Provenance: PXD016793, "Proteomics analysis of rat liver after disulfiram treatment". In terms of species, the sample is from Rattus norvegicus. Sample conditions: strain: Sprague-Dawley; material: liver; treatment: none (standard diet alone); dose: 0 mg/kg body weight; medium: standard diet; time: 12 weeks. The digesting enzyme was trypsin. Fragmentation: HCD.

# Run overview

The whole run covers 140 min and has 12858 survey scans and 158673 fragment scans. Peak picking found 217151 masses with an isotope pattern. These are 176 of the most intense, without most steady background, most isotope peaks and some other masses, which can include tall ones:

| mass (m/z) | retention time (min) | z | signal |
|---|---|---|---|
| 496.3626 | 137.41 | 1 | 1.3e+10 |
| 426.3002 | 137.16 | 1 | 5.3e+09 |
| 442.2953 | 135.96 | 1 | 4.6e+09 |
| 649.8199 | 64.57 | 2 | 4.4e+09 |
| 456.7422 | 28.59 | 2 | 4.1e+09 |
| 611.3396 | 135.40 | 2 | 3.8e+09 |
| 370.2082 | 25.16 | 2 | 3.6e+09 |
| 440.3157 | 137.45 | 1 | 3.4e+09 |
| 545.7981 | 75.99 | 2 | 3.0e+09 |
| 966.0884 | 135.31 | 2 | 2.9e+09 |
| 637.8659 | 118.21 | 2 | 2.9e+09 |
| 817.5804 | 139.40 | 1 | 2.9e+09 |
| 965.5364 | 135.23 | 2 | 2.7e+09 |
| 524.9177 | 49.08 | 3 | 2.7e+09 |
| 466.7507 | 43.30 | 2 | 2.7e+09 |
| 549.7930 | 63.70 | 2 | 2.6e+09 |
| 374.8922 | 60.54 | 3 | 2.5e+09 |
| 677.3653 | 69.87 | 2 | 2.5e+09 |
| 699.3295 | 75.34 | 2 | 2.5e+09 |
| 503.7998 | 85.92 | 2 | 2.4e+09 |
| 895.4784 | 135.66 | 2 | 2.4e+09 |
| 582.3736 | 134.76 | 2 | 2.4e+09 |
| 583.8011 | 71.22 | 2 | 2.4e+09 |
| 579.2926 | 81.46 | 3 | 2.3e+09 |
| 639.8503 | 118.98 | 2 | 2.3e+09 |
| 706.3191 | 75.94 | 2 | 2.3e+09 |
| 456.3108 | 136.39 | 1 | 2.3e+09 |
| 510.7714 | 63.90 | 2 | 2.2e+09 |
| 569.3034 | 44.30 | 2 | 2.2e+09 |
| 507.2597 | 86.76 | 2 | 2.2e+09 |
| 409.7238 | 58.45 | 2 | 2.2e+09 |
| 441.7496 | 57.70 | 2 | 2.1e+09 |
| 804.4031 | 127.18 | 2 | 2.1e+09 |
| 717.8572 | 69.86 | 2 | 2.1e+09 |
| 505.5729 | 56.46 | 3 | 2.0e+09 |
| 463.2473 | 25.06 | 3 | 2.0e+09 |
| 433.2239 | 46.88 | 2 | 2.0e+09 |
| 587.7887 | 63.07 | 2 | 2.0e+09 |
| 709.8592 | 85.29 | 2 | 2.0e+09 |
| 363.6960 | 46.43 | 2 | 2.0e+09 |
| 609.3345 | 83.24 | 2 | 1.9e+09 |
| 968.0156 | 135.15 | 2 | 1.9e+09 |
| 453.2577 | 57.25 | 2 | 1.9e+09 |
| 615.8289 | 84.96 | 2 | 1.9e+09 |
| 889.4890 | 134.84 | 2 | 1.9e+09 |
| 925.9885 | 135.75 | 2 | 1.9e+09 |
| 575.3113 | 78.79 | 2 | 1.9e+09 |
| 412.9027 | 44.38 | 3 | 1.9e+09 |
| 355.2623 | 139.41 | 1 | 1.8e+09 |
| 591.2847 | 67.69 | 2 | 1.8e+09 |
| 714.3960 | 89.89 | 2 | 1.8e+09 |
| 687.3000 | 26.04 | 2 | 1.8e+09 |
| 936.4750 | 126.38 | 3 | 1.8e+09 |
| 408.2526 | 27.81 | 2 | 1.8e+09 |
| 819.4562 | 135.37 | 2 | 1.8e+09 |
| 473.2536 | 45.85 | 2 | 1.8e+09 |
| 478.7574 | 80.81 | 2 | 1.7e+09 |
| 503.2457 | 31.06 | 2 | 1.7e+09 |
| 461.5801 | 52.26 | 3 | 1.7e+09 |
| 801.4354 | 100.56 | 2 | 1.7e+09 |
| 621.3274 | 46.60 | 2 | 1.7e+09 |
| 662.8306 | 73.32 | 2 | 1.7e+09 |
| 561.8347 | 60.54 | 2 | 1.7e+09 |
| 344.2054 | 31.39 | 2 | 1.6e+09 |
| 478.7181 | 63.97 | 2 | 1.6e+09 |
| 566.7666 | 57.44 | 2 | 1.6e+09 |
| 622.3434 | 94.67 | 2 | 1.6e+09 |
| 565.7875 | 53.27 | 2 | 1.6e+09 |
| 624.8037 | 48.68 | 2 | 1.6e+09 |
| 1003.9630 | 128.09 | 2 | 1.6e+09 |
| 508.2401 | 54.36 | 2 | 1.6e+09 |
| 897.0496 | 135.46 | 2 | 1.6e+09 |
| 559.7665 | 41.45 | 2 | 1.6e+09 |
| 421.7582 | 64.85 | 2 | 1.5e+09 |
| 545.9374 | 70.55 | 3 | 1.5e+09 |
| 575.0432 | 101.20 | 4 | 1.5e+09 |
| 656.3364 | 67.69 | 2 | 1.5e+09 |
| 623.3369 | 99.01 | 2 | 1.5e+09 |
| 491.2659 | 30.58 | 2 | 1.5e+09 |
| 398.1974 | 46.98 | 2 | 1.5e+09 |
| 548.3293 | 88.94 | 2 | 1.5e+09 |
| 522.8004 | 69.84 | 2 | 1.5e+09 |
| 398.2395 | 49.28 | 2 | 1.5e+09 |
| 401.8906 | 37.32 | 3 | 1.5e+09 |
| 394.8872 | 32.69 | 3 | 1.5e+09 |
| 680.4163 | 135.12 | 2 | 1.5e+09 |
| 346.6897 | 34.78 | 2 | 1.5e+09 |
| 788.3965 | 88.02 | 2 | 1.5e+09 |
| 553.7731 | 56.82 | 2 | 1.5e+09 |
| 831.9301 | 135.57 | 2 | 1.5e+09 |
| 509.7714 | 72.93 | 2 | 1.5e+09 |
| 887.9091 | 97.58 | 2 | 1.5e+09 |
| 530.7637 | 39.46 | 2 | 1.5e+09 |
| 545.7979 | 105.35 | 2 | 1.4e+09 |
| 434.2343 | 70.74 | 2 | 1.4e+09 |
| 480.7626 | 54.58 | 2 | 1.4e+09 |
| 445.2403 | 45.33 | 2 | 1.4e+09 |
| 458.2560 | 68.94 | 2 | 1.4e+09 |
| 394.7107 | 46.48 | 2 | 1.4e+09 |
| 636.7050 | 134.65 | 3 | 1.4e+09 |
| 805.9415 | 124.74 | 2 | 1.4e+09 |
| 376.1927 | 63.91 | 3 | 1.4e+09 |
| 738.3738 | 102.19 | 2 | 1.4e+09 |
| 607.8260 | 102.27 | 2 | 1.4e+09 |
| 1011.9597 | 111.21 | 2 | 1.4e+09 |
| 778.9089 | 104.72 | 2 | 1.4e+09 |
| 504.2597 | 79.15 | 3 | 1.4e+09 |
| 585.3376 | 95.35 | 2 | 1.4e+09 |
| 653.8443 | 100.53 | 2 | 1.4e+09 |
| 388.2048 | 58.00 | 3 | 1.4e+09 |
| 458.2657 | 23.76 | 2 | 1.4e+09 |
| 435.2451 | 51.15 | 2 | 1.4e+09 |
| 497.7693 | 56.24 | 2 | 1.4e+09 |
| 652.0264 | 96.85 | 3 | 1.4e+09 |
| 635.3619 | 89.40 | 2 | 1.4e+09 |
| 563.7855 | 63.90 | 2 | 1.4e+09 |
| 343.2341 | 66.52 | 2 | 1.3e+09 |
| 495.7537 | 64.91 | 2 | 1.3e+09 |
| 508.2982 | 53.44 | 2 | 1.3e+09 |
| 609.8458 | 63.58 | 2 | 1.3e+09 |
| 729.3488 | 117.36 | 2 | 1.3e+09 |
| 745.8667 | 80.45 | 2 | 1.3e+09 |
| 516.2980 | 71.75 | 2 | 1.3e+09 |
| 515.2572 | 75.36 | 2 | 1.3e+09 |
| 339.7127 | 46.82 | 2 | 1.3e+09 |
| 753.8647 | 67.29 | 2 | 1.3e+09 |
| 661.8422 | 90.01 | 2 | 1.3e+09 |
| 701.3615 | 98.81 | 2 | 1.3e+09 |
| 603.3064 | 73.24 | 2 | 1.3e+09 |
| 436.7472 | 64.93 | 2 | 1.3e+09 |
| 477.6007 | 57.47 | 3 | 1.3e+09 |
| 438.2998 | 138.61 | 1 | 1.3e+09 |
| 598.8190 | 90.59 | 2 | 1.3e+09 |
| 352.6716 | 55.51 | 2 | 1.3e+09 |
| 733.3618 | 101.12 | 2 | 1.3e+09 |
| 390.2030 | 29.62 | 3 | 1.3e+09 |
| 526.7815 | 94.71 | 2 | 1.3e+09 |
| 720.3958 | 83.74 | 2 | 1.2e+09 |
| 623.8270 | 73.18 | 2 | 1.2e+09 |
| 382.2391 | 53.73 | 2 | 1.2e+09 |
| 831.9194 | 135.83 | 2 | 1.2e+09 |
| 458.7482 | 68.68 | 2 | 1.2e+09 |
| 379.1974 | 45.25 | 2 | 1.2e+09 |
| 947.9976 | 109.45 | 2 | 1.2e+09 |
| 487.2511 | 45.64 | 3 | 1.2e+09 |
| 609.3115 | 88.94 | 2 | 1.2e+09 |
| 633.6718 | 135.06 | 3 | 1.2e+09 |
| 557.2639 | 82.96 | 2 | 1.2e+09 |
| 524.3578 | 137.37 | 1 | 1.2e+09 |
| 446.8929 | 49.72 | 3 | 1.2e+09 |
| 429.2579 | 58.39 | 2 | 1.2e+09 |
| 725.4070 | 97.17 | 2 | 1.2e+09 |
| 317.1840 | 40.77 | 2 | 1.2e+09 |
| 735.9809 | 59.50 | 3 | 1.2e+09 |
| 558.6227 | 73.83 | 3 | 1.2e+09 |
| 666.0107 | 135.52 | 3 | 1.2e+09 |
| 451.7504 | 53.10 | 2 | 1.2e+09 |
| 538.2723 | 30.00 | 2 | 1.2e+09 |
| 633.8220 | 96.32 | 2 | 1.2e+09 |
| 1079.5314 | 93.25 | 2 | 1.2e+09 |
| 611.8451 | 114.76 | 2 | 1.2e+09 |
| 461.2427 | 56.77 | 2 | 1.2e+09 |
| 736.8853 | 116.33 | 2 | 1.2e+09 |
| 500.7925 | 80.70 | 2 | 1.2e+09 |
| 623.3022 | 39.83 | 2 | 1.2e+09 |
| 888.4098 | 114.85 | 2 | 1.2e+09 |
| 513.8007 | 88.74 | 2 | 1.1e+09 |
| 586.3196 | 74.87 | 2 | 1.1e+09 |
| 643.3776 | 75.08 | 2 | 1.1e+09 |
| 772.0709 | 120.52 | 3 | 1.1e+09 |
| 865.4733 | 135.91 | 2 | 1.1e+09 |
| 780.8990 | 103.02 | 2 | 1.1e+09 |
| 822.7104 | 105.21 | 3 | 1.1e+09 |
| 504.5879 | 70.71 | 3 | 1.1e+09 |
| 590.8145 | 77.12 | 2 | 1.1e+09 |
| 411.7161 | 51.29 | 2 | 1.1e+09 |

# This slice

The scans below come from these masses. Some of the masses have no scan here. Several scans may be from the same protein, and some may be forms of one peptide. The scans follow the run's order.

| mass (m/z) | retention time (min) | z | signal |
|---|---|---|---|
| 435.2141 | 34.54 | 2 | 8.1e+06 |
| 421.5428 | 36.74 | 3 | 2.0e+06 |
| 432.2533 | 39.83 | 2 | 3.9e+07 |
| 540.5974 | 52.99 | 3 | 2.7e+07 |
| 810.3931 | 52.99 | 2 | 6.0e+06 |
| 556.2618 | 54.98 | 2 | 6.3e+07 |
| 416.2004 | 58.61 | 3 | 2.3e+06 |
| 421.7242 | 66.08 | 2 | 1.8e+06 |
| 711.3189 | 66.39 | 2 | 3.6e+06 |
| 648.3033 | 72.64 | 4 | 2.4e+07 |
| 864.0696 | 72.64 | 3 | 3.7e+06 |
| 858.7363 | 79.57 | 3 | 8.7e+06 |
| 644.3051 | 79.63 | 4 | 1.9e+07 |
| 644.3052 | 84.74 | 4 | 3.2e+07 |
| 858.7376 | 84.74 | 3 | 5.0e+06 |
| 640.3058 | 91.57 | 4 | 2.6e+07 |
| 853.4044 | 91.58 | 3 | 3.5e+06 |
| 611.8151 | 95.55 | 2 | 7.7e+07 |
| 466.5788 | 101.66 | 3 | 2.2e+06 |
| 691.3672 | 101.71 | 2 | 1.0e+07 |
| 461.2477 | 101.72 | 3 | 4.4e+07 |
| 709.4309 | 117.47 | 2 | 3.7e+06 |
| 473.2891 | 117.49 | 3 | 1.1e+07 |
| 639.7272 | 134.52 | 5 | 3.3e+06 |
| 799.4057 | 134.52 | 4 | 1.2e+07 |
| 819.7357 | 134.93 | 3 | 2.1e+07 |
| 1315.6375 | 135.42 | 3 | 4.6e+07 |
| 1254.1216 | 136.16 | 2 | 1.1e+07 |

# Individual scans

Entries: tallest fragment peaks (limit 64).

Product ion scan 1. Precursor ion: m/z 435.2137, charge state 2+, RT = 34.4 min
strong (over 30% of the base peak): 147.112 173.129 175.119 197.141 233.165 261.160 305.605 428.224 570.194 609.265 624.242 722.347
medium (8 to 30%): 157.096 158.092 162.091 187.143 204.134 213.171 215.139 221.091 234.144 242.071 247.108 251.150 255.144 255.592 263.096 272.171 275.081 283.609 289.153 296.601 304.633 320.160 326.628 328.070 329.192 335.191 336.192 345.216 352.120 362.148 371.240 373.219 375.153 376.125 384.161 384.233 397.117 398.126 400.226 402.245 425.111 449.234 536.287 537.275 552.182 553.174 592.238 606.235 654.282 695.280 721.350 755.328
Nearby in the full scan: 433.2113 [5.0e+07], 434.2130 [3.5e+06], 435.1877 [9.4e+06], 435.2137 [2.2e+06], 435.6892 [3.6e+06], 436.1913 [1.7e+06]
What each peak is: 147.112 [y1 +K], 234.144 [y2 +S], 335.191 [y3 +T], 449.234 [y4 +N], 609.265 [y5 +C[Carbamidomethyl]], 722.347 [y6 +L], 261.160 [b2 +FL], 592.238 [y5-NH3], 233.165 [a2], 376.125 [int(C[Carbamidomethyl]NT)]
Peptide candidates:
#1 FLC[Carbamidomethyl]NTSK (99%)

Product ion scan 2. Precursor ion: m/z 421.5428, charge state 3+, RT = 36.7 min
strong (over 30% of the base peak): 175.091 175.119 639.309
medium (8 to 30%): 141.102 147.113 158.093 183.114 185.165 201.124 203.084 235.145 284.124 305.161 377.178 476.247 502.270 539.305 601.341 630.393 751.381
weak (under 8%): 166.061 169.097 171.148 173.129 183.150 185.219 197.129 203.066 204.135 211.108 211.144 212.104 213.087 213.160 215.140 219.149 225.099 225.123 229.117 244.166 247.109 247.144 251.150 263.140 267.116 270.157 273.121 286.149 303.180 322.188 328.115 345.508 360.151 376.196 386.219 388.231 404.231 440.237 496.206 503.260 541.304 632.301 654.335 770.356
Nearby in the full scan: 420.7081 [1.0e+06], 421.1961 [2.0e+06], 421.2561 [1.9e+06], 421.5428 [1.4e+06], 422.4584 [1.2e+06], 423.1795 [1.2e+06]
What each peak is: 175.119 [y1 +R], 303.180 [y2 +Q], 440.237 [y3 +H], 539.305 [y4 +V], 270.157 [y4++], 654.335 [y5 +D], 751.381 [y6 +P], 376.196 [y6++], 345.508 [y9+++ +PAD], 229.117 [b2 +EV], 158.093 [y1-NH3], 286.149 [y2-NH3], 211.108 [b2-H2O], 201.124 [a2], 284.124 [int(PAD)], 328.115 [int(DPD)], 496.206 [int(PADPD)]
Peptide candidates:
#1 EVPADPDVHQR (99%)
Likely co-fragmented peptide: AMYVSDR, charge 2, m/z 421.20; its peaks: 203.084 [b2], 377.178 [y3], 476.247 [y4], 639.309 [y5], 770.356 [y6]

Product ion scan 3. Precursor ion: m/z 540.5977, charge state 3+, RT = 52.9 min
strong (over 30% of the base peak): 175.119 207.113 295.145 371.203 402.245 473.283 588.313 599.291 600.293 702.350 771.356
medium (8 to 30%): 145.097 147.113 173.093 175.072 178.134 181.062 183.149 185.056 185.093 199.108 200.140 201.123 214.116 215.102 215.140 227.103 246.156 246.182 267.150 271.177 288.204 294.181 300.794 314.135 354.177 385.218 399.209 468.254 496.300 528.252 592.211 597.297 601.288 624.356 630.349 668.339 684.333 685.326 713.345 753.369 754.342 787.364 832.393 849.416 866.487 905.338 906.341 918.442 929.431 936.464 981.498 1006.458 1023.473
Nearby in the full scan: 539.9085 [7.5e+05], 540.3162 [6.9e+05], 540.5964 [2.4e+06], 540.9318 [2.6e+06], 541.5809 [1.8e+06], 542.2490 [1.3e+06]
What each peak is: 175.119 [y1 +R], 288.204 [y2 +L], 402.245 [y3 +N], 473.283 [y4 +A], 588.313 [y5 +D], 702.350 [y6 +N], 849.416 [y7 +F], 936.464 [y8 +S], 1023.473 [y9 +S], 200.140 [b2 +AK], 371.203 [b4 +GN], 468.254 [b5 +P], 597.297 [b6 +E], 684.333 [b7 +S], 771.356 [b8 +S], 918.442 [b9 +F], 271.177 [y2-NH3], 385.218 [y3-NH3], 685.326 [y6-NH3], 832.393 [y7-NH3], 1006.458 [y9-NH3], 354.177 [b4-NH3], 754.342 [b8-NH3], 175.072 [int(SS)], 199.108 [int(PE-CO)], 227.103 [int(PE)], 314.135 [int(PES)]
Peptide candidates:
#1 AKGNPESSFNDANLR (99%)

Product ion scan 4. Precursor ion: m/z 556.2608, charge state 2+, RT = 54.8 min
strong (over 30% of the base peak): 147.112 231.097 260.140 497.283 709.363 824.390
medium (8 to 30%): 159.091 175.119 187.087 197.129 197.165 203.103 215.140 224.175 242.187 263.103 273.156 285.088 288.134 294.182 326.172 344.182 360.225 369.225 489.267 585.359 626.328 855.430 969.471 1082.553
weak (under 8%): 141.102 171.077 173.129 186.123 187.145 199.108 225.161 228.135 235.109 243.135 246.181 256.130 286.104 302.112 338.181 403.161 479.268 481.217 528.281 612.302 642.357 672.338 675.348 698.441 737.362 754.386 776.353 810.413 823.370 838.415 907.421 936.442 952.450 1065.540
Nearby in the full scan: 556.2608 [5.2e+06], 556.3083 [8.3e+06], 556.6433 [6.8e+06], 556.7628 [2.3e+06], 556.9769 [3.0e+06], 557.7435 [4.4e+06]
What each peak is: 175.119 [y1 +R], 369.225 [y3 +PP], 497.283 [y4 +Q], 709.363 [y6 +PD], 824.390 [y7 +D], 288.134 [b2 +TW], 403.161 [b3 +D], 260.140 [a2], 159.091 [Imm-W]
Peptide candidates:
#1 TWDPDQPPR (99%)

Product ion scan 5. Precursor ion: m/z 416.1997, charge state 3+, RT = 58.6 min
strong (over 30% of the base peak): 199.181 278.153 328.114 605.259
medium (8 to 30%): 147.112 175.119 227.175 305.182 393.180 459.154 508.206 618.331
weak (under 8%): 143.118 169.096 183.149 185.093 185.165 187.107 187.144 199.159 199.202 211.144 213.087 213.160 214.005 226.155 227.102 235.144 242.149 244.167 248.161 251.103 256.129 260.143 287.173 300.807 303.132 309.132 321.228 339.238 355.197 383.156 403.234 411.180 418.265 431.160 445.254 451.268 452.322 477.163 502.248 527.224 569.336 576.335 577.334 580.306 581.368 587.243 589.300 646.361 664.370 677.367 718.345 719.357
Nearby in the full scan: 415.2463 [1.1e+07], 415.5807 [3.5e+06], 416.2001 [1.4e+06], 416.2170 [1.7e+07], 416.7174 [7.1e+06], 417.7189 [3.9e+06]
What each peak is: -
Peptide candidates: none found

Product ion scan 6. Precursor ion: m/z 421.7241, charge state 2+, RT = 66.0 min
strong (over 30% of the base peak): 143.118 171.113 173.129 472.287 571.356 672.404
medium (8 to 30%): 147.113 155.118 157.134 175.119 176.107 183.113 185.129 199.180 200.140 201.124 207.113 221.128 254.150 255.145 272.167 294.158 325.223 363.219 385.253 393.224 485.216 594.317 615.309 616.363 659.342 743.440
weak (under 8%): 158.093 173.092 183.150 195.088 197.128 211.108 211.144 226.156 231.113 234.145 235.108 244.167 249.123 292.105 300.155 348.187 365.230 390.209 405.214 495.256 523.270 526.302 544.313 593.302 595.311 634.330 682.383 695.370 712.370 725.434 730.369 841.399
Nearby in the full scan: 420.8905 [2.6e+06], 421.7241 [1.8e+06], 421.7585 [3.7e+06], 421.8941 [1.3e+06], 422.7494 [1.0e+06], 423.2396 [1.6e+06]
What each peak is: 147.113 [y1 +K], 234.145 [y2 +S], 594.317 [y5 +VFN], 695.370 [y6 +T], 249.123 [b2 +FT], 348.187 [b3 +V], 495.256 [b4 +F], 231.113 [b2-H2O], 221.128 [a2]
Peptide candidates:
#1 FTVFNSK (90%)
Likely co-fragmented peptide: VATVSLPR, charge 2, m/z 421.76; its peaks: 171.113 [b2], 175.119 [y1], 385.253 [y3], 472.287 [y4], 571.356 [y5], 672.404 [y6], 743.440 [y7]

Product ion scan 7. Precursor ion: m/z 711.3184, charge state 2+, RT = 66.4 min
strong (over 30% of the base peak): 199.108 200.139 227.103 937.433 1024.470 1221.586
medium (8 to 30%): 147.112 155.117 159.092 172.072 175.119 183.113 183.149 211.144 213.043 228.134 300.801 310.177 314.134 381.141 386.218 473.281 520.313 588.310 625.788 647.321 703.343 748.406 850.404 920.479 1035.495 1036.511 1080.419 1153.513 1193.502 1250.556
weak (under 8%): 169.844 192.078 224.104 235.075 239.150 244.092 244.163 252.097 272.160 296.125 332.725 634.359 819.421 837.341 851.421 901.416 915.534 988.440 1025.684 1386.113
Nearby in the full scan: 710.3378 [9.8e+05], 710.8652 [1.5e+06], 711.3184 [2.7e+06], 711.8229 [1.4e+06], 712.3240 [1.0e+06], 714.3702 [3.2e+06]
Relative to scan 3, the neutral mass is about 198.15 Da lighter. Recurring here: scan 3's y1, y4 and y5.
What each peak is: 175.119 [y1 +R], 473.281 [y4 +ANL], 588.310 [y5 +D], 703.343 [y6 +N[Deamidated]], 850.404 [y7 +F], 937.433 [y8 +S], 1024.470 [y9 +S], 1153.513 [y10 +E], 1250.556 [y11 +P], 625.788 [y11++], 172.072 [b2 +GN], 252.097 [b3-NH3], 381.141 [b4-NH3], 296.125 [int(PES-H2O)], 314.134 [int(PES)]
Peptide candidates:
#1 GNPESSFN[Deamidated]DANLR (99%)

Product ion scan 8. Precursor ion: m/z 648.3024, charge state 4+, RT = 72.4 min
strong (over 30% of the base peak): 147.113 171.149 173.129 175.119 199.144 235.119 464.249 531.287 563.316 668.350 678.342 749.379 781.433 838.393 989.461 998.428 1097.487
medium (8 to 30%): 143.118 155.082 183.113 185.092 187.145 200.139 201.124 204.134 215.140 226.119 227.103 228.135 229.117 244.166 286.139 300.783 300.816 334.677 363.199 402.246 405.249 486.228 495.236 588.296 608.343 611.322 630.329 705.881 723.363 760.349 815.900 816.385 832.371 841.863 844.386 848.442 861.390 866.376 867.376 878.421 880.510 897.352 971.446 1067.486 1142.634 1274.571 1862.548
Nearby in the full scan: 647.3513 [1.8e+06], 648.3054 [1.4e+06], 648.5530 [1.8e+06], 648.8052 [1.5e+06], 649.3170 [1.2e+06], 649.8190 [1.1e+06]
What each peak is: 175.119 [y1 +R], 402.246 [y3 +VQ], 531.287 [y4 +E], 668.350 [y5 +H], 334.677 [y5++], 781.433 [y6 +I], 880.510 [y7 +V], 705.881 [y12++], 235.119 [b2 +HP]
Peptide candidates:
#1 HPEM[Oxidation]ADQAHM[Oxidation]PFTNAVIHEVQR (90%)

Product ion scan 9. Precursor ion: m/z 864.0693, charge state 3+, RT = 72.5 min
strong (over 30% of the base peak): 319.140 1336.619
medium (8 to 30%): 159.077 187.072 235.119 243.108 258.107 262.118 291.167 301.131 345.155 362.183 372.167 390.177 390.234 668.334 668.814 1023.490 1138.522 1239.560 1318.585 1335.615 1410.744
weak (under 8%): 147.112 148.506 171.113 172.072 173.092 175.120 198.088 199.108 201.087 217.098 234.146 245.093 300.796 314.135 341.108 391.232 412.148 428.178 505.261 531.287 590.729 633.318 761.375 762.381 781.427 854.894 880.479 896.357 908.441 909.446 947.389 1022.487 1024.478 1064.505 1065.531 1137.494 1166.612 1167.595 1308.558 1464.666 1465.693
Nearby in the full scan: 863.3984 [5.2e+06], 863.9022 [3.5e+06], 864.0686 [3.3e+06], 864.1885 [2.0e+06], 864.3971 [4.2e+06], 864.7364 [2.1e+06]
Same neutral mass as scan 8, at another charge and at about the same time. The peaks in common include that scan's b2, y1, y4, y5 and y6.
What each peak is: 175.120 [y1 +R], 531.287 [y4 +EVQ], 668.334 [y5 +H], 781.427 [y6 +I], 1166.612 [y10], 1410.744 [y12 +PF], 235.119 [b2 +HP], 896.357 [b8], 590.729 [b10++ +HM[Oxidation]]
Peptide candidates:
#1 HPEM[Oxidation]ADQAHM[Oxidation]PFTNAVIHEVQR (90%)
Likely co-fragmented peptide: FNGAPTDNFQQDVGSK, charge 2, m/z 862.90; its peaks: 147.112 [y1], 234.146 [y2], 262.118 [b2], 291.167 [y3], 319.140 [b3], 390.177 [b4], 390.234 [y4], 505.261 [y5], 633.318 [y6], 761.375 [y7], 908.441 [y8], 1022.487 [y9], 1335.615 [y12]

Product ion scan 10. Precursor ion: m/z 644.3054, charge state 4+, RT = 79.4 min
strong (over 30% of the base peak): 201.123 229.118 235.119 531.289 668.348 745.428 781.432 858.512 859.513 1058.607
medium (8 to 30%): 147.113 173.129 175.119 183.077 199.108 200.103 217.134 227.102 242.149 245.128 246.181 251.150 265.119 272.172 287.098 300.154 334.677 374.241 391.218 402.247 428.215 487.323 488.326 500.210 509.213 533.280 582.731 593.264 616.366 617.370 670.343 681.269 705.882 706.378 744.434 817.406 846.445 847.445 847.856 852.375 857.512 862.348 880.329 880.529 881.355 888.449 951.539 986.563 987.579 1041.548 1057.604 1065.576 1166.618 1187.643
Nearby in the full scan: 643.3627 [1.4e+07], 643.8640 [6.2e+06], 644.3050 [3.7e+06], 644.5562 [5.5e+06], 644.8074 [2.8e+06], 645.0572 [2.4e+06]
Relative to scan 8, this peptide measures about 15.99 Da lighter. The peaks in common include that scan's b2, y1, y3, y4, y5, y5++, y6 and y12++.
What each peak is: 175.119 [y1 +R], 402.247 [y3 +VQ], 531.289 [y4 +E], 668.348 [y5 +H], 334.677 [y5++], 781.432 [y6 +I], 391.218 [y6++], 951.539 [y8 +AV], 1065.576 [y9 +N], 1166.618 [y10 +T], 705.882 [y12++ +PF], 235.119 [b2 +HP], 681.269 [b6], 509.213 [b9++ +QAH], 582.731 [b10++ +M[Oxidation]], 847.856 [b15++], 862.348 [b8-H2O], 500.210 [b9-H2O++], 706.378 [y12++ isotope]
Peptide candidates:
#1 HPEMADQAHM[Oxidation]PFTNAVIHEVQR (99%)
Likely co-fragmented peptide: VEAQLQELQVK, charge 2, m/z 642.86; its peaks: 147.113 [y1], 229.118 [b2], 246.181 [y2], 300.154 [b3], 374.241 [y3], 428.215 [b4], 487.323 [y4], 616.366 [y5], 857.512 [y7]

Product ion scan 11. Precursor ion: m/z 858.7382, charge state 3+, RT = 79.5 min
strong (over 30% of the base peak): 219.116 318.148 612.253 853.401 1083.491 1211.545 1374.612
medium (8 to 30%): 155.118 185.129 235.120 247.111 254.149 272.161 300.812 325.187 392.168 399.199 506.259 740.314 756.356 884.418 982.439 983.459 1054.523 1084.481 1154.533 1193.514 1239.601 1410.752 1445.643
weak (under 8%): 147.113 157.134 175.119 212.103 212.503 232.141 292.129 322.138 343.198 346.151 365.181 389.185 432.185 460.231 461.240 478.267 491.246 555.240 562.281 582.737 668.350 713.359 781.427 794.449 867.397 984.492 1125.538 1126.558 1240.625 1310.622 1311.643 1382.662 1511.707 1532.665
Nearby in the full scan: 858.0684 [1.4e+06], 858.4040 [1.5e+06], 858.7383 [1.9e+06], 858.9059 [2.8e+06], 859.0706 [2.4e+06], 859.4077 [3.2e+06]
What each peak is: 175.119 [y1 +R], 668.350 [y5], 781.427 [y6 +I], 1410.752 [y12], 235.120 [b2 +HP], 582.737 [b10++], 346.151 [b3-H2O]
Peptide candidates:
#1 HPEMADQAHM[Oxidation]PFTNAVIHEVQR (40%)
#2 HPEM[Oxidation]ADQAHMPFTNAVIHEVQR (20%)
Positional isomers that this scan does not fully resolve.
Likely co-fragmented peptide: LASAYGATELQGYC[Carbamidomethyl]GR, charge 2, m/z 858.91; its peaks: 185.129 [b2], 232.141 [y2], 272.161 [b3], 343.198 [b4], 506.259 [b5], 555.240 [y4], 740.314 [y6], 853.401 [y7], 982.439 [y8], 1083.491 [y9], 1154.533 [y10], 1211.545 [y11], 1374.612 [y12], 1445.643 [y13]

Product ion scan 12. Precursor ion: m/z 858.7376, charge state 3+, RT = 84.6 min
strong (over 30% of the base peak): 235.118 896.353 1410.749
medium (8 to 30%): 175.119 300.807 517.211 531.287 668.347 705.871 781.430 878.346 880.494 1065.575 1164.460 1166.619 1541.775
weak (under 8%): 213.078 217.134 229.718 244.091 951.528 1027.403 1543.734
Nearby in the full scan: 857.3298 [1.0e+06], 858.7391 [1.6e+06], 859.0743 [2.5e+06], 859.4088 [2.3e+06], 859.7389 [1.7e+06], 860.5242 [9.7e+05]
The same neutral mass as scan 10, in a different charge state, but 5 min later. A modification may sit on another residue here, which would move the fragments between the two sites. The peaks in common include scan 10's y1, y4, y5, y6, y8, y9, y10 and y12++.
What each peak is: 175.119 [y1 +R], 531.287 [y4 +EVQ], 668.347 [y5 +H], 781.430 [y6 +I], 880.494 [y7 +V], 951.528 [y8 +A], 1065.575 [y9 +N], 1166.619 [y10 +T], 1410.749 [y12 +PF], 705.871 [y12++], 1541.775 [y13 +M], 235.118 [b2 +HP], 896.353 [b8], 517.211 [b9++ +H], 1164.460 [b10 +M], 878.346 [b8-H2O], 244.091 [int(DQ)]
Peptide candidates:
#1 HPEM[Oxidation]ADQAHMPFTNAVIHEVQR (99%)

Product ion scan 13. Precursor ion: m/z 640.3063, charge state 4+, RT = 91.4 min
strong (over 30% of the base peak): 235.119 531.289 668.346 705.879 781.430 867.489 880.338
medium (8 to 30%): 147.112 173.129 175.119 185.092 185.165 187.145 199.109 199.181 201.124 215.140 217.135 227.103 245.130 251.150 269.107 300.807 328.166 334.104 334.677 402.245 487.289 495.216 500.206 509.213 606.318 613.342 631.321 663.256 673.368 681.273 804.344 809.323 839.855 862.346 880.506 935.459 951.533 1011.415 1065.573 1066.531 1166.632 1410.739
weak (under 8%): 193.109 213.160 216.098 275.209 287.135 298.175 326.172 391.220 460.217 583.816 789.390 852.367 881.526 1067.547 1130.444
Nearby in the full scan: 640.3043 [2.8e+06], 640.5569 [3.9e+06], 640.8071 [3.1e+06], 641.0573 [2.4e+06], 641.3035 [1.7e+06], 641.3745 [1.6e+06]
Compared with scan 12, the neutral mass is about 15.99 Da lighter. Recurring here: scan 12's y5, y6, y7, y8, y9, y10, y12 and y12++. Moved by the same mass, divided by the ion's charge: scan 12's b9++ to 509.213.
What each peak is: 175.119 [y1 +R], 402.245 [y3 +VQ], 531.289 [y4 +E], 668.346 [y5 +H], 334.677 [y5++], 781.430 [y6 +I], 391.220 [y6++], 880.506 [y7 +V], 951.533 [y8 +A], 1065.573 [y9 +N], 1166.632 [y10 +T], 583.816 [y10++], 1410.739 [y12 +PF], 705.879 [y12++], 235.119 [b2 +HP], 681.273 [b6], 809.323 [b7 +Q], 509.213 [b9++ +AH], 804.344 [b14++], 839.855 [b15++ +A], 663.256 [b6-H2O], 862.346 [b8-H2O], 500.206 [b9-H2O++], 1130.444 [b10-H2O], 185.165 [int(VI-CO)], 199.109 [int(PE-CO)], 213.160 [int(VI)], 216.098 [int(TN)], 217.135 [int(PF-CO)], 227.103 [int(PE)], 245.130 [int(PF)], 251.150 [int(IH)], 269.107 [int(HM)], 287.135 [int(TNA)], 460.217 [int(PFTN)]
Peptide candidates:
#1 HPEMADQAHMPFTNAVIHEVQR (99%)

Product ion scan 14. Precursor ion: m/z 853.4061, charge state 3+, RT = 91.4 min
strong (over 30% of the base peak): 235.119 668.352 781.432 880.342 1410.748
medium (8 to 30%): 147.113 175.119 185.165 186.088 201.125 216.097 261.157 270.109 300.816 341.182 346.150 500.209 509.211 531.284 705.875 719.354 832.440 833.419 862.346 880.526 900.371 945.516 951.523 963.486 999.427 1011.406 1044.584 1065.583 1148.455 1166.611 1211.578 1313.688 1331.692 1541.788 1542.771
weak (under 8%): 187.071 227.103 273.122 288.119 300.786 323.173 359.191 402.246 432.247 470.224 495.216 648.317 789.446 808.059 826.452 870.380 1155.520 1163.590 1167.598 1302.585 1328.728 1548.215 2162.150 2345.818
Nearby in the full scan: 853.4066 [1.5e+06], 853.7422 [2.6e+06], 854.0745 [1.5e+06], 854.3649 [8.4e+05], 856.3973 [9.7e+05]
Same neutral mass as scan 13, in a different charge state and at about the same time. The peaks in common include that scan's y4, y5, y6, y8, y9, y10, y12 and y12++.
What each peak is: 175.119 [y1 +R], 402.246 [y3 +VQ], 531.284 [y4 +E], 668.352 [y5 +H], 781.432 [y6 +I], 951.523 [y8 +AV], 1065.583 [y9 +N], 1166.611 [y10 +T], 1313.688 [y11 +F], 1410.748 [y12 +P], 705.875 [y12++], 1541.788 [y13 +M], 235.119 [b2 +HP], 509.211 [b9++], 1148.455 [b10 +M], 432.247 [y7-NH3++], 346.150 [b3-H2O], 862.346 [b8-H2O], 999.427 [b9-H2O], 500.209 [b9-H2O++], 186.088 [int(NA)], 187.071 [int(AD)], 216.097 [int(TN)], 227.103 [int(PE)]
Peptide candidates:
#1 HPEMADQAHMPFTNAVIHEVQR (99%)

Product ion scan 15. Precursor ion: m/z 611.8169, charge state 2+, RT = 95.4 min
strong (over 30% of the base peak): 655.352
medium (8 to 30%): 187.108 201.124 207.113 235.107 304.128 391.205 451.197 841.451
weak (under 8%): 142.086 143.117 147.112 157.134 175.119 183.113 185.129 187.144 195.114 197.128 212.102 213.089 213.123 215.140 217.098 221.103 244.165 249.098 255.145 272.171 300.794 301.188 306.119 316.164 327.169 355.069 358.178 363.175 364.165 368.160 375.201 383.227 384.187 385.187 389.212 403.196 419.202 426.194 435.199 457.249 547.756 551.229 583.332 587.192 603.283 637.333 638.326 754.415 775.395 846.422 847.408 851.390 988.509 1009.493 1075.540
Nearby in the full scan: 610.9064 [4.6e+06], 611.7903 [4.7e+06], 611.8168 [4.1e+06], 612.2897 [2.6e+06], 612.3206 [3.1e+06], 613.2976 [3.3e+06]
What each peak is: 175.119 [y1 +R], 272.171 [y2 +P], 457.249 [y4 +GQ], 655.352 [y6 +PT], 754.415 [y7 +V], 841.451 [y8 +S], 988.509 [y9 +F], 1075.540 [y10 +S], 235.107 [b2 +FS], 255.145 [y2-NH3], 637.333 [y6-H2O], 638.326 [y6-NH3], 217.098 [b2-H2O], 364.165 [b3-H2O], 451.197 [b4-H2O], 207.113 [a2], 187.108 [int(SV)], 197.128 [int(VP)], 384.187 [int(PTGQ)]
Peptide candidates:
#1 FSFSVPTGQPR (99%)

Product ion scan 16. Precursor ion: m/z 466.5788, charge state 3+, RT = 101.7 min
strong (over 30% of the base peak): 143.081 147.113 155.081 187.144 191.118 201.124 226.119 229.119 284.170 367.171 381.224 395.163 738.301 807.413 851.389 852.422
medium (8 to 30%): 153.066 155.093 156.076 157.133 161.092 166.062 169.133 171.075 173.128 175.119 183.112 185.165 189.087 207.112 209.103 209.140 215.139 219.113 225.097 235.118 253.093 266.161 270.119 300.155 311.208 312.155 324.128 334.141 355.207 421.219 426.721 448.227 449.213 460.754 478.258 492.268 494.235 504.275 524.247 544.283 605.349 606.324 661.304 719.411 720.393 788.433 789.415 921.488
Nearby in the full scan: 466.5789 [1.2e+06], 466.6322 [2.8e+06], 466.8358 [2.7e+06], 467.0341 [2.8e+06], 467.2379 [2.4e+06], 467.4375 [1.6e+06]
What each peak is: 147.113 [y1 +K], 284.170 [y2 +H], 381.224 [y3 +P], 191.118 [y3++], 426.721 [y7++], 219.113 [b2 +FA], 334.141 [b3 +D], 266.161 [y2-H2O]
Peptide candidates:
#1 FADIVPM[Oxidation]NLPHK (95%)

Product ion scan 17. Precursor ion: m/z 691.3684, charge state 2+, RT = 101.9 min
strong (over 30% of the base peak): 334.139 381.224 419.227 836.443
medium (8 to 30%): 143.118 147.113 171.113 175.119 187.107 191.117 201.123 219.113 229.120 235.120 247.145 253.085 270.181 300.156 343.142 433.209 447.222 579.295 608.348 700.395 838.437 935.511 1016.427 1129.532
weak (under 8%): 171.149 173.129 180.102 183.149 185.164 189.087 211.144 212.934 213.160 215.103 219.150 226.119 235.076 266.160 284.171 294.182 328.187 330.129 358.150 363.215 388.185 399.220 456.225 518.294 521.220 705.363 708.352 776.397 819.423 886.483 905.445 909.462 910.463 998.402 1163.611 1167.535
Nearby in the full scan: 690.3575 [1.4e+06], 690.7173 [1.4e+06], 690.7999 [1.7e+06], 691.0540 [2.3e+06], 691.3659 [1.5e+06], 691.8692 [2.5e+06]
Compared with scan 16, the neutral mass is about 15.99 Da lighter. The peaks in common include that scan's b2, b3, y1, y2 and y3.
What each peak is: 147.113 [y1 +K], 284.171 [y2 +H], 381.224 [y3 +P], 608.348 [y5 +NL], 836.443 [y7 +PM], 935.511 [y8 +V], 1163.611 [y10 +DI], 219.113 [b2 +FA], 334.139 [b3 +D], 447.222 [b4 +I], 266.160 [y2-H2O], 363.215 [y3-H2O], 819.423 [y7-NH3], 191.117 [a2], 419.227 [a4], 183.149 [int(LP-CO)], 185.164 [int(IV-CO)], 201.123 [int(DI-CO)], 211.144 [int(LP)], 213.160 [int(IV)], 229.120 [int(DI)], 235.120 [int(PH)], 300.156 [int(ADI)], 328.187 [int(DIV)], 343.142 [int(PMN)], 399.220 [int(ADIV)], 456.225 [int(PMNL)]
Peptide candidates:
#1 FADIVPMNLPHK (99%)

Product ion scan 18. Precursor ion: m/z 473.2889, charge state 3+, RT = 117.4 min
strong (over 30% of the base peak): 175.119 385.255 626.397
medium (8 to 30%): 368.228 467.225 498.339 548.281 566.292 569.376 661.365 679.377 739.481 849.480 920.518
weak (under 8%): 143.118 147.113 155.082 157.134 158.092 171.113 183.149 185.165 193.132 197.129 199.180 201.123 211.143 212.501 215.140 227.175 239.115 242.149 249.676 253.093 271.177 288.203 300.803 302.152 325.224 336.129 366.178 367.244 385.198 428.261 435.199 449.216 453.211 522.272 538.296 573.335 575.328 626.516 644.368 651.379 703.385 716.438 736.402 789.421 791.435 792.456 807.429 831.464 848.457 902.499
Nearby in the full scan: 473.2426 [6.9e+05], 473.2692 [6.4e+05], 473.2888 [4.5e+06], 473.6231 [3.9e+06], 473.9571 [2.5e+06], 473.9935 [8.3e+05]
What each peak is: 175.119 [y1 +R], 288.203 [y2 +L], 385.255 [y3 +P], 193.132 [y3++], 498.339 [y4 +L], 249.676 [y4++], 569.376 [y5 +A], 626.397 [y6 +G], 739.481 [y7 +L], 366.178 [b3 +IDH], 467.225 [b4 +T], 566.292 [b5 +V], 679.377 [b6 +L], 792.456 [b7 +L], 849.480 [b8 +G], 920.518 [b9 +A], 158.092 [y1-NH3], 271.177 [y2-NH3], 367.244 [y3-H2O], 368.228 [y3-NH3], 644.368 [y12-NH3++], 449.216 [b4-H2O], 548.281 [b5-H2O], 661.365 [b6-H2O], 831.464 [b8-H2O], 201.123 [a2], 538.296 [a5], 651.379 [a6], 143.118 [int(LG-CO)], 171.113 [int(LG)], 183.149 [int(LP-CO)], 199.180 [int(LL-CO)], 211.143 [int(LP)], 227.175 [int(LL)], 239.115 [int(HT)], 242.149 [int(LGA)], 253.093 [int(DH)], 453.211 [int(DHTV)]
Peptide candidates:
#1 IDHTVLLGALPLR (99%)

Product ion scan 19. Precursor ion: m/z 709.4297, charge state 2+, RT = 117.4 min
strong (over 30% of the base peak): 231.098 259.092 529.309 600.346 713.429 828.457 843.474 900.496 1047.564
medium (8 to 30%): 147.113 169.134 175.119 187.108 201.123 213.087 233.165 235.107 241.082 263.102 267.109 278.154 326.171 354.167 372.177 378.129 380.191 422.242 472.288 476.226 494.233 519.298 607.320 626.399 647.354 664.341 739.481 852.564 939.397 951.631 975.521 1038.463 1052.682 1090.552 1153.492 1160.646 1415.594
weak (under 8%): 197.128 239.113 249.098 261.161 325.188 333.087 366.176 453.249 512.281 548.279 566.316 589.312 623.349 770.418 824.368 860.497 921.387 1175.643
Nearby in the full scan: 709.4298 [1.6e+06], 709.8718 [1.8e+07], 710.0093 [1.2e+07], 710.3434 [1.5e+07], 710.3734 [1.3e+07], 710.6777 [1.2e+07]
The same neutral mass as scan 18, at another charge and at about the same time. The peaks in common include scan 18's b3, y1, y6 and y7.
What each peak is: 175.119 [y1 +R], 626.399 [y6], 739.481 [y7 +L], 852.564 [y8 +L], 951.631 [y9 +V], 1052.682 [y10 +T], 366.176 [b3 +IDH], 548.279 [b5-H2O], 201.123 [a2]
Peptide candidates:
#1 IDHTVLLGALPLR (90%)
Likely co-fragmented peptide: EHINLGC[Carbamidomethyl]DVDFDIAGPSIR, charge 3, m/z 710.01; its peaks: 267.109 [b2], 380.191 [b3], 472.288 [y4], 494.233 [b4], 529.309 [y5], 600.346 [y6], 607.320 [b5], 664.341 [b6], 713.429 [y7], 824.368 [b7], 828.457 [y8], 939.397 [b8], 975.521 [y9], 1038.463 [b9], 1090.552 [y10], 1153.492 [b10], 1415.594 [b12]

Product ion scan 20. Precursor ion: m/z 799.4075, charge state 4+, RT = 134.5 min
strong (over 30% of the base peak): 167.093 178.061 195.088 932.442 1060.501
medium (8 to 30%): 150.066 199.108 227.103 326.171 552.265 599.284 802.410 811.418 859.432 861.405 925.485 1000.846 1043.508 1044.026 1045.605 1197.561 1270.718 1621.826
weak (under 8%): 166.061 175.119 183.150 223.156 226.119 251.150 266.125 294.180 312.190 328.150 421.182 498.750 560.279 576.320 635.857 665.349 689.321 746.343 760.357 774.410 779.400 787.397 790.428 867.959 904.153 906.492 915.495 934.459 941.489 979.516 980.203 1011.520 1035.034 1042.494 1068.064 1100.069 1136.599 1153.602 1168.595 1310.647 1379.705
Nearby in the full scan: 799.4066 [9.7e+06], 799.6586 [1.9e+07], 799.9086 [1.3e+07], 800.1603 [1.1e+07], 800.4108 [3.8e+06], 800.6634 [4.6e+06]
What each peak is: 175.119 [y1 +R], 560.279 [y4 +QQE], 689.321 [y5 +E], 760.357 [y6 +A], 861.405 [y7 +T], 932.442 [y8 +A], 1060.501 [y9 +Q], 1197.561 [y10 +H], 599.284 [y10++], 1310.647 [y11 +L], 1621.826 [y14 +PTL], 811.418 [y14++], 867.959 [y15++ +L], 941.489 [y16++ +F], 1100.069 [y19++ +LGM[Oxidation]], 1168.595 [y20++ +H], 779.400 [y20+++], 925.485 [y24+++], 1000.846 [y26+++ +PE], 195.088 [b2 +GH], 421.182 [b4 +PE], 746.343 [b7 +PLD], 859.432 [b8 +L], 498.750 [b9++ +H], 787.397 [b14++], 1068.064 [b19++], 1042.494 [y9-H2O], 802.410 [y14-H2O++], 1136.599 [y20-CH4SO++], 167.093 [a2], 199.108 [int(PT)], 223.156 [int(LH-CO)], 227.103 [int(PE)], 251.150 [int(LH)], 266.125 [int(HQ)], 294.180 [int(LPT-H2O)], 312.190 [int(LPT)], 326.171 [int(PLD)], 552.265 [int(PEPLD)], 665.349 [int(PEPLDL)]
Peptide candidates:
#1 GHPEPLDLHLGM[Oxidation]FLPTLLHQATAEQQER (99%)

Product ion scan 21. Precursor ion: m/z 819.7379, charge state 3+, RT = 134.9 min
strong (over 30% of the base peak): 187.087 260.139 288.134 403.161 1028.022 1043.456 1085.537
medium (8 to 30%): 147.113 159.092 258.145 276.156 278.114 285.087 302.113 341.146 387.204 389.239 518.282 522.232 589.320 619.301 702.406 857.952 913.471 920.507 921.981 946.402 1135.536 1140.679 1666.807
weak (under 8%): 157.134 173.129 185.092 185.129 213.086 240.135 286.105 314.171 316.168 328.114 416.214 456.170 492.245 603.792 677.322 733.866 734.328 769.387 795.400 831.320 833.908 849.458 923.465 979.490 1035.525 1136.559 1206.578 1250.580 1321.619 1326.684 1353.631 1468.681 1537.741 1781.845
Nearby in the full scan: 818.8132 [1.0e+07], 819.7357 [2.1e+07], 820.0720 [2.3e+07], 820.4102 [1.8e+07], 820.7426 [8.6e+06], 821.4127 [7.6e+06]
What each peak is: 147.113 [y1 +K], 276.156 [y2 +E], 389.239 [y3 +I], 518.282 [y4 +E], 589.320 [y5 +A], 702.406 [y6 +L], 920.507 [y8 +AF], 1035.525 [y9 +D], 857.952 [y15++], 921.981 [y16++ +Q], 979.490 [y17++ +D], 1028.022 [y18++ +P], 1085.537 [y19++ +D], 288.134 [b2 +TW], 403.161 [b3 +D], 1321.619 [b11], 258.145 [y2-H2O], 913.471 [y16-NH3++], 260.139 [a2], 157.134 [int(LA-CO)], 185.092 [int(DP-CO)], 185.129 [int(LA)], 213.086 [int(DP)], 302.113 [int(WD)], 314.171 [int(LAE)], 328.114 [int(DPD)], 341.146 [int(PDQ)], 456.170 [int(DPDQ)], 159.092 [Imm-W]
Peptide candidates:
#1 TWDPDQPPRDLTDAFLAEIEK (99%)

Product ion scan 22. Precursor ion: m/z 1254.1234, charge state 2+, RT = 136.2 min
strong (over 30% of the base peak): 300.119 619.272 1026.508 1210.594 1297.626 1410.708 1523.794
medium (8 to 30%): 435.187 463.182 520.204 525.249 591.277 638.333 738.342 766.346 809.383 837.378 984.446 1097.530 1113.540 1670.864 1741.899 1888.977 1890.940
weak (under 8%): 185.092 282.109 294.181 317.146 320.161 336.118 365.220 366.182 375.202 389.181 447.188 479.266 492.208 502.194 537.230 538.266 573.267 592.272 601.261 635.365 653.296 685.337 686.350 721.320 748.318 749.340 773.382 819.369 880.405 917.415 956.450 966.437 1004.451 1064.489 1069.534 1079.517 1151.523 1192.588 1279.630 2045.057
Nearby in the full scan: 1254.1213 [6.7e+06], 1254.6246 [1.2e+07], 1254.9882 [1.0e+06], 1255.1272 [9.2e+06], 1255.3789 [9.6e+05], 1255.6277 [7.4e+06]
What each peak is: 294.181 [y2 +FK], 365.220 [y3 +A], 525.249 [y4 +C[Carbamidomethyl]], 638.333 [y5 +L], 1026.508 [y8 +PYQ], 1113.540 [y9 +S], 1410.708 [y12 +LSP], 1523.794 [y13 +L], 1670.864 [y14 +F], 1741.899 [y15 +A], 1888.977 [y16 +F], 2045.057 [y18 +GV], 185.092 [b2 +PS], 300.119 [b3 +D], 463.182 [b4 +Y], 520.204 [b5 +G], 619.272 [b6 +V], 766.346 [b7 +F], 837.378 [b8 +A], 984.446 [b9 +F], 1097.530 [b10 +L], 282.109 [b3-H2O], 502.194 [b5-H2O], 601.261 [b6-H2O], 819.369 [b8-H2O], 966.437 [b9-H2O], 1079.517 [b10-H2O], 1279.630 [b12-H2O], 435.187 [a4], 492.208 [a5], 591.277 [a6], 738.342 [a7], 809.383 [a8], 956.450 [a9], 1069.534 [a10], 320.161 [int(YGV)], 336.118 [int(DYG)], 366.182 [int(FAF)], 375.202 [int(GVFA)], 389.181 [int(PYQ)], 479.266 [int(FAFL)], 573.267 [int(PSPYQ)], 686.350 [int(PSPYQL)]
Peptide candidates:
#1 PSDYGVFAFLLSPSPYQLC[Carbamidomethyl]AFK (99%)

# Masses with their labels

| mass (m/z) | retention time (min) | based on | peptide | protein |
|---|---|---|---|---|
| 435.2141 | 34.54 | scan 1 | FLC[Carbamidomethyl]NTSK | Ptpmt1 |
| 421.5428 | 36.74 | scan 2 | EVPADPDVHQR | Kank2 |
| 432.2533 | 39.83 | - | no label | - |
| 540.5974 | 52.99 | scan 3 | AKGNPESSFNDANLR | Cyp2d3 |
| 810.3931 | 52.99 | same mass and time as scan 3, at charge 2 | AKGNPESSFNDANLR | Cyp2d3 |
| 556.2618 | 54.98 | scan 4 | TWDPDQPPR | Cyp2d3 |
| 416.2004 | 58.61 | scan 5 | no label | - |
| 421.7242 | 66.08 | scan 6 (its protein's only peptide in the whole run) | FTVFNSK | Emb (rests on one peptide) |
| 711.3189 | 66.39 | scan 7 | GNPESSFN[Deamidated]DANLR | Cyp2d3 |
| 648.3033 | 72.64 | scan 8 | HPEM[Oxidation]ADQAHM[Oxidation]PFTNAVIHEVQR | Cyp2d3 |
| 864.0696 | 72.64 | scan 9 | HPEM[Oxidation]ADQAHM[Oxidation]PFTNAVIHEVQR | Cyp2d3 |
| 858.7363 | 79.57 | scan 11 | HPEMADQAHM[Oxidation]PFTNAVIHEVQR (only a guess) | Cyp2d3, if the peptide is right |
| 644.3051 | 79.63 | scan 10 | HPEMADQAHM[Oxidation]PFTNAVIHEVQR | Cyp2d3 |
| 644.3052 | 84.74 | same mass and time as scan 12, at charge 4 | HPEM[Oxidation]ADQAHMPFTNAVIHEVQR | Cyp2d3 |
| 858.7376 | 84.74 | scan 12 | HPEM[Oxidation]ADQAHMPFTNAVIHEVQR | Cyp2d3 |
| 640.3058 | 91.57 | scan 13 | HPEMADQAHMPFTNAVIHEVQR | Cyp2d3 |
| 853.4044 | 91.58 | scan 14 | HPEMADQAHMPFTNAVIHEVQR | Cyp2d3 |
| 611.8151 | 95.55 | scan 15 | FSFSVPTGQPR | Cyp2d3 |
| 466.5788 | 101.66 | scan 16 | FADIVPM[Oxidation]NLPHK | Cyp2d3 |
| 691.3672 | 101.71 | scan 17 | FADIVPMNLPHK | Cyp2d3 |
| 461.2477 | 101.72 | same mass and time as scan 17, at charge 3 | FADIVPMNLPHK | Cyp2d3 |
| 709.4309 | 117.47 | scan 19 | IDHTVLLGALPLR | Ptpmt1 |
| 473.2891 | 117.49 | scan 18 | IDHTVLLGALPLR | Ptpmt1 |
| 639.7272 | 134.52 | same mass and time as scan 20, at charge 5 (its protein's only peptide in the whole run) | GHPEPLDLHLGM[Oxidation]FLPTLLHQATAEQQER | Acox1 (or a close relative) (rests on one peptide) |
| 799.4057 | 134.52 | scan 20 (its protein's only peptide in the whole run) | GHPEPLDLHLGM[Oxidation]FLPTLLHQATAEQQER | Acox1 (or a close relative) (rests on one peptide) |
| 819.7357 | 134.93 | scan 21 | TWDPDQPPRDLTDAFLAEIEK | Cyp2d3 |
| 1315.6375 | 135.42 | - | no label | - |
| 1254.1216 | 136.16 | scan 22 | PSDYGVFAFLLSPSPYQLC[Carbamidomethyl]AFK | Cyp2d3 |

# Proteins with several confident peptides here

- Scans 1, 18 and 19: 2 peptides of Phosphatidylglycerophosphatase and protein-tyrosine phosphatase 1 (Ptpmt1, P0C089). These scans cover residues 41-53 and 79-85 of its 193 residues.
- Scans 3, 4, 7, 8, 9, 10, 12, 13, 14, 15, 16, 17, 21 and 22: 8 peptides of Cytochrome P450 2D3 (Cyp2d3, P12938). These scans cover residues 264-299, 347-380 and 467-499 of its 500 residues. Scan 11 may belong here too.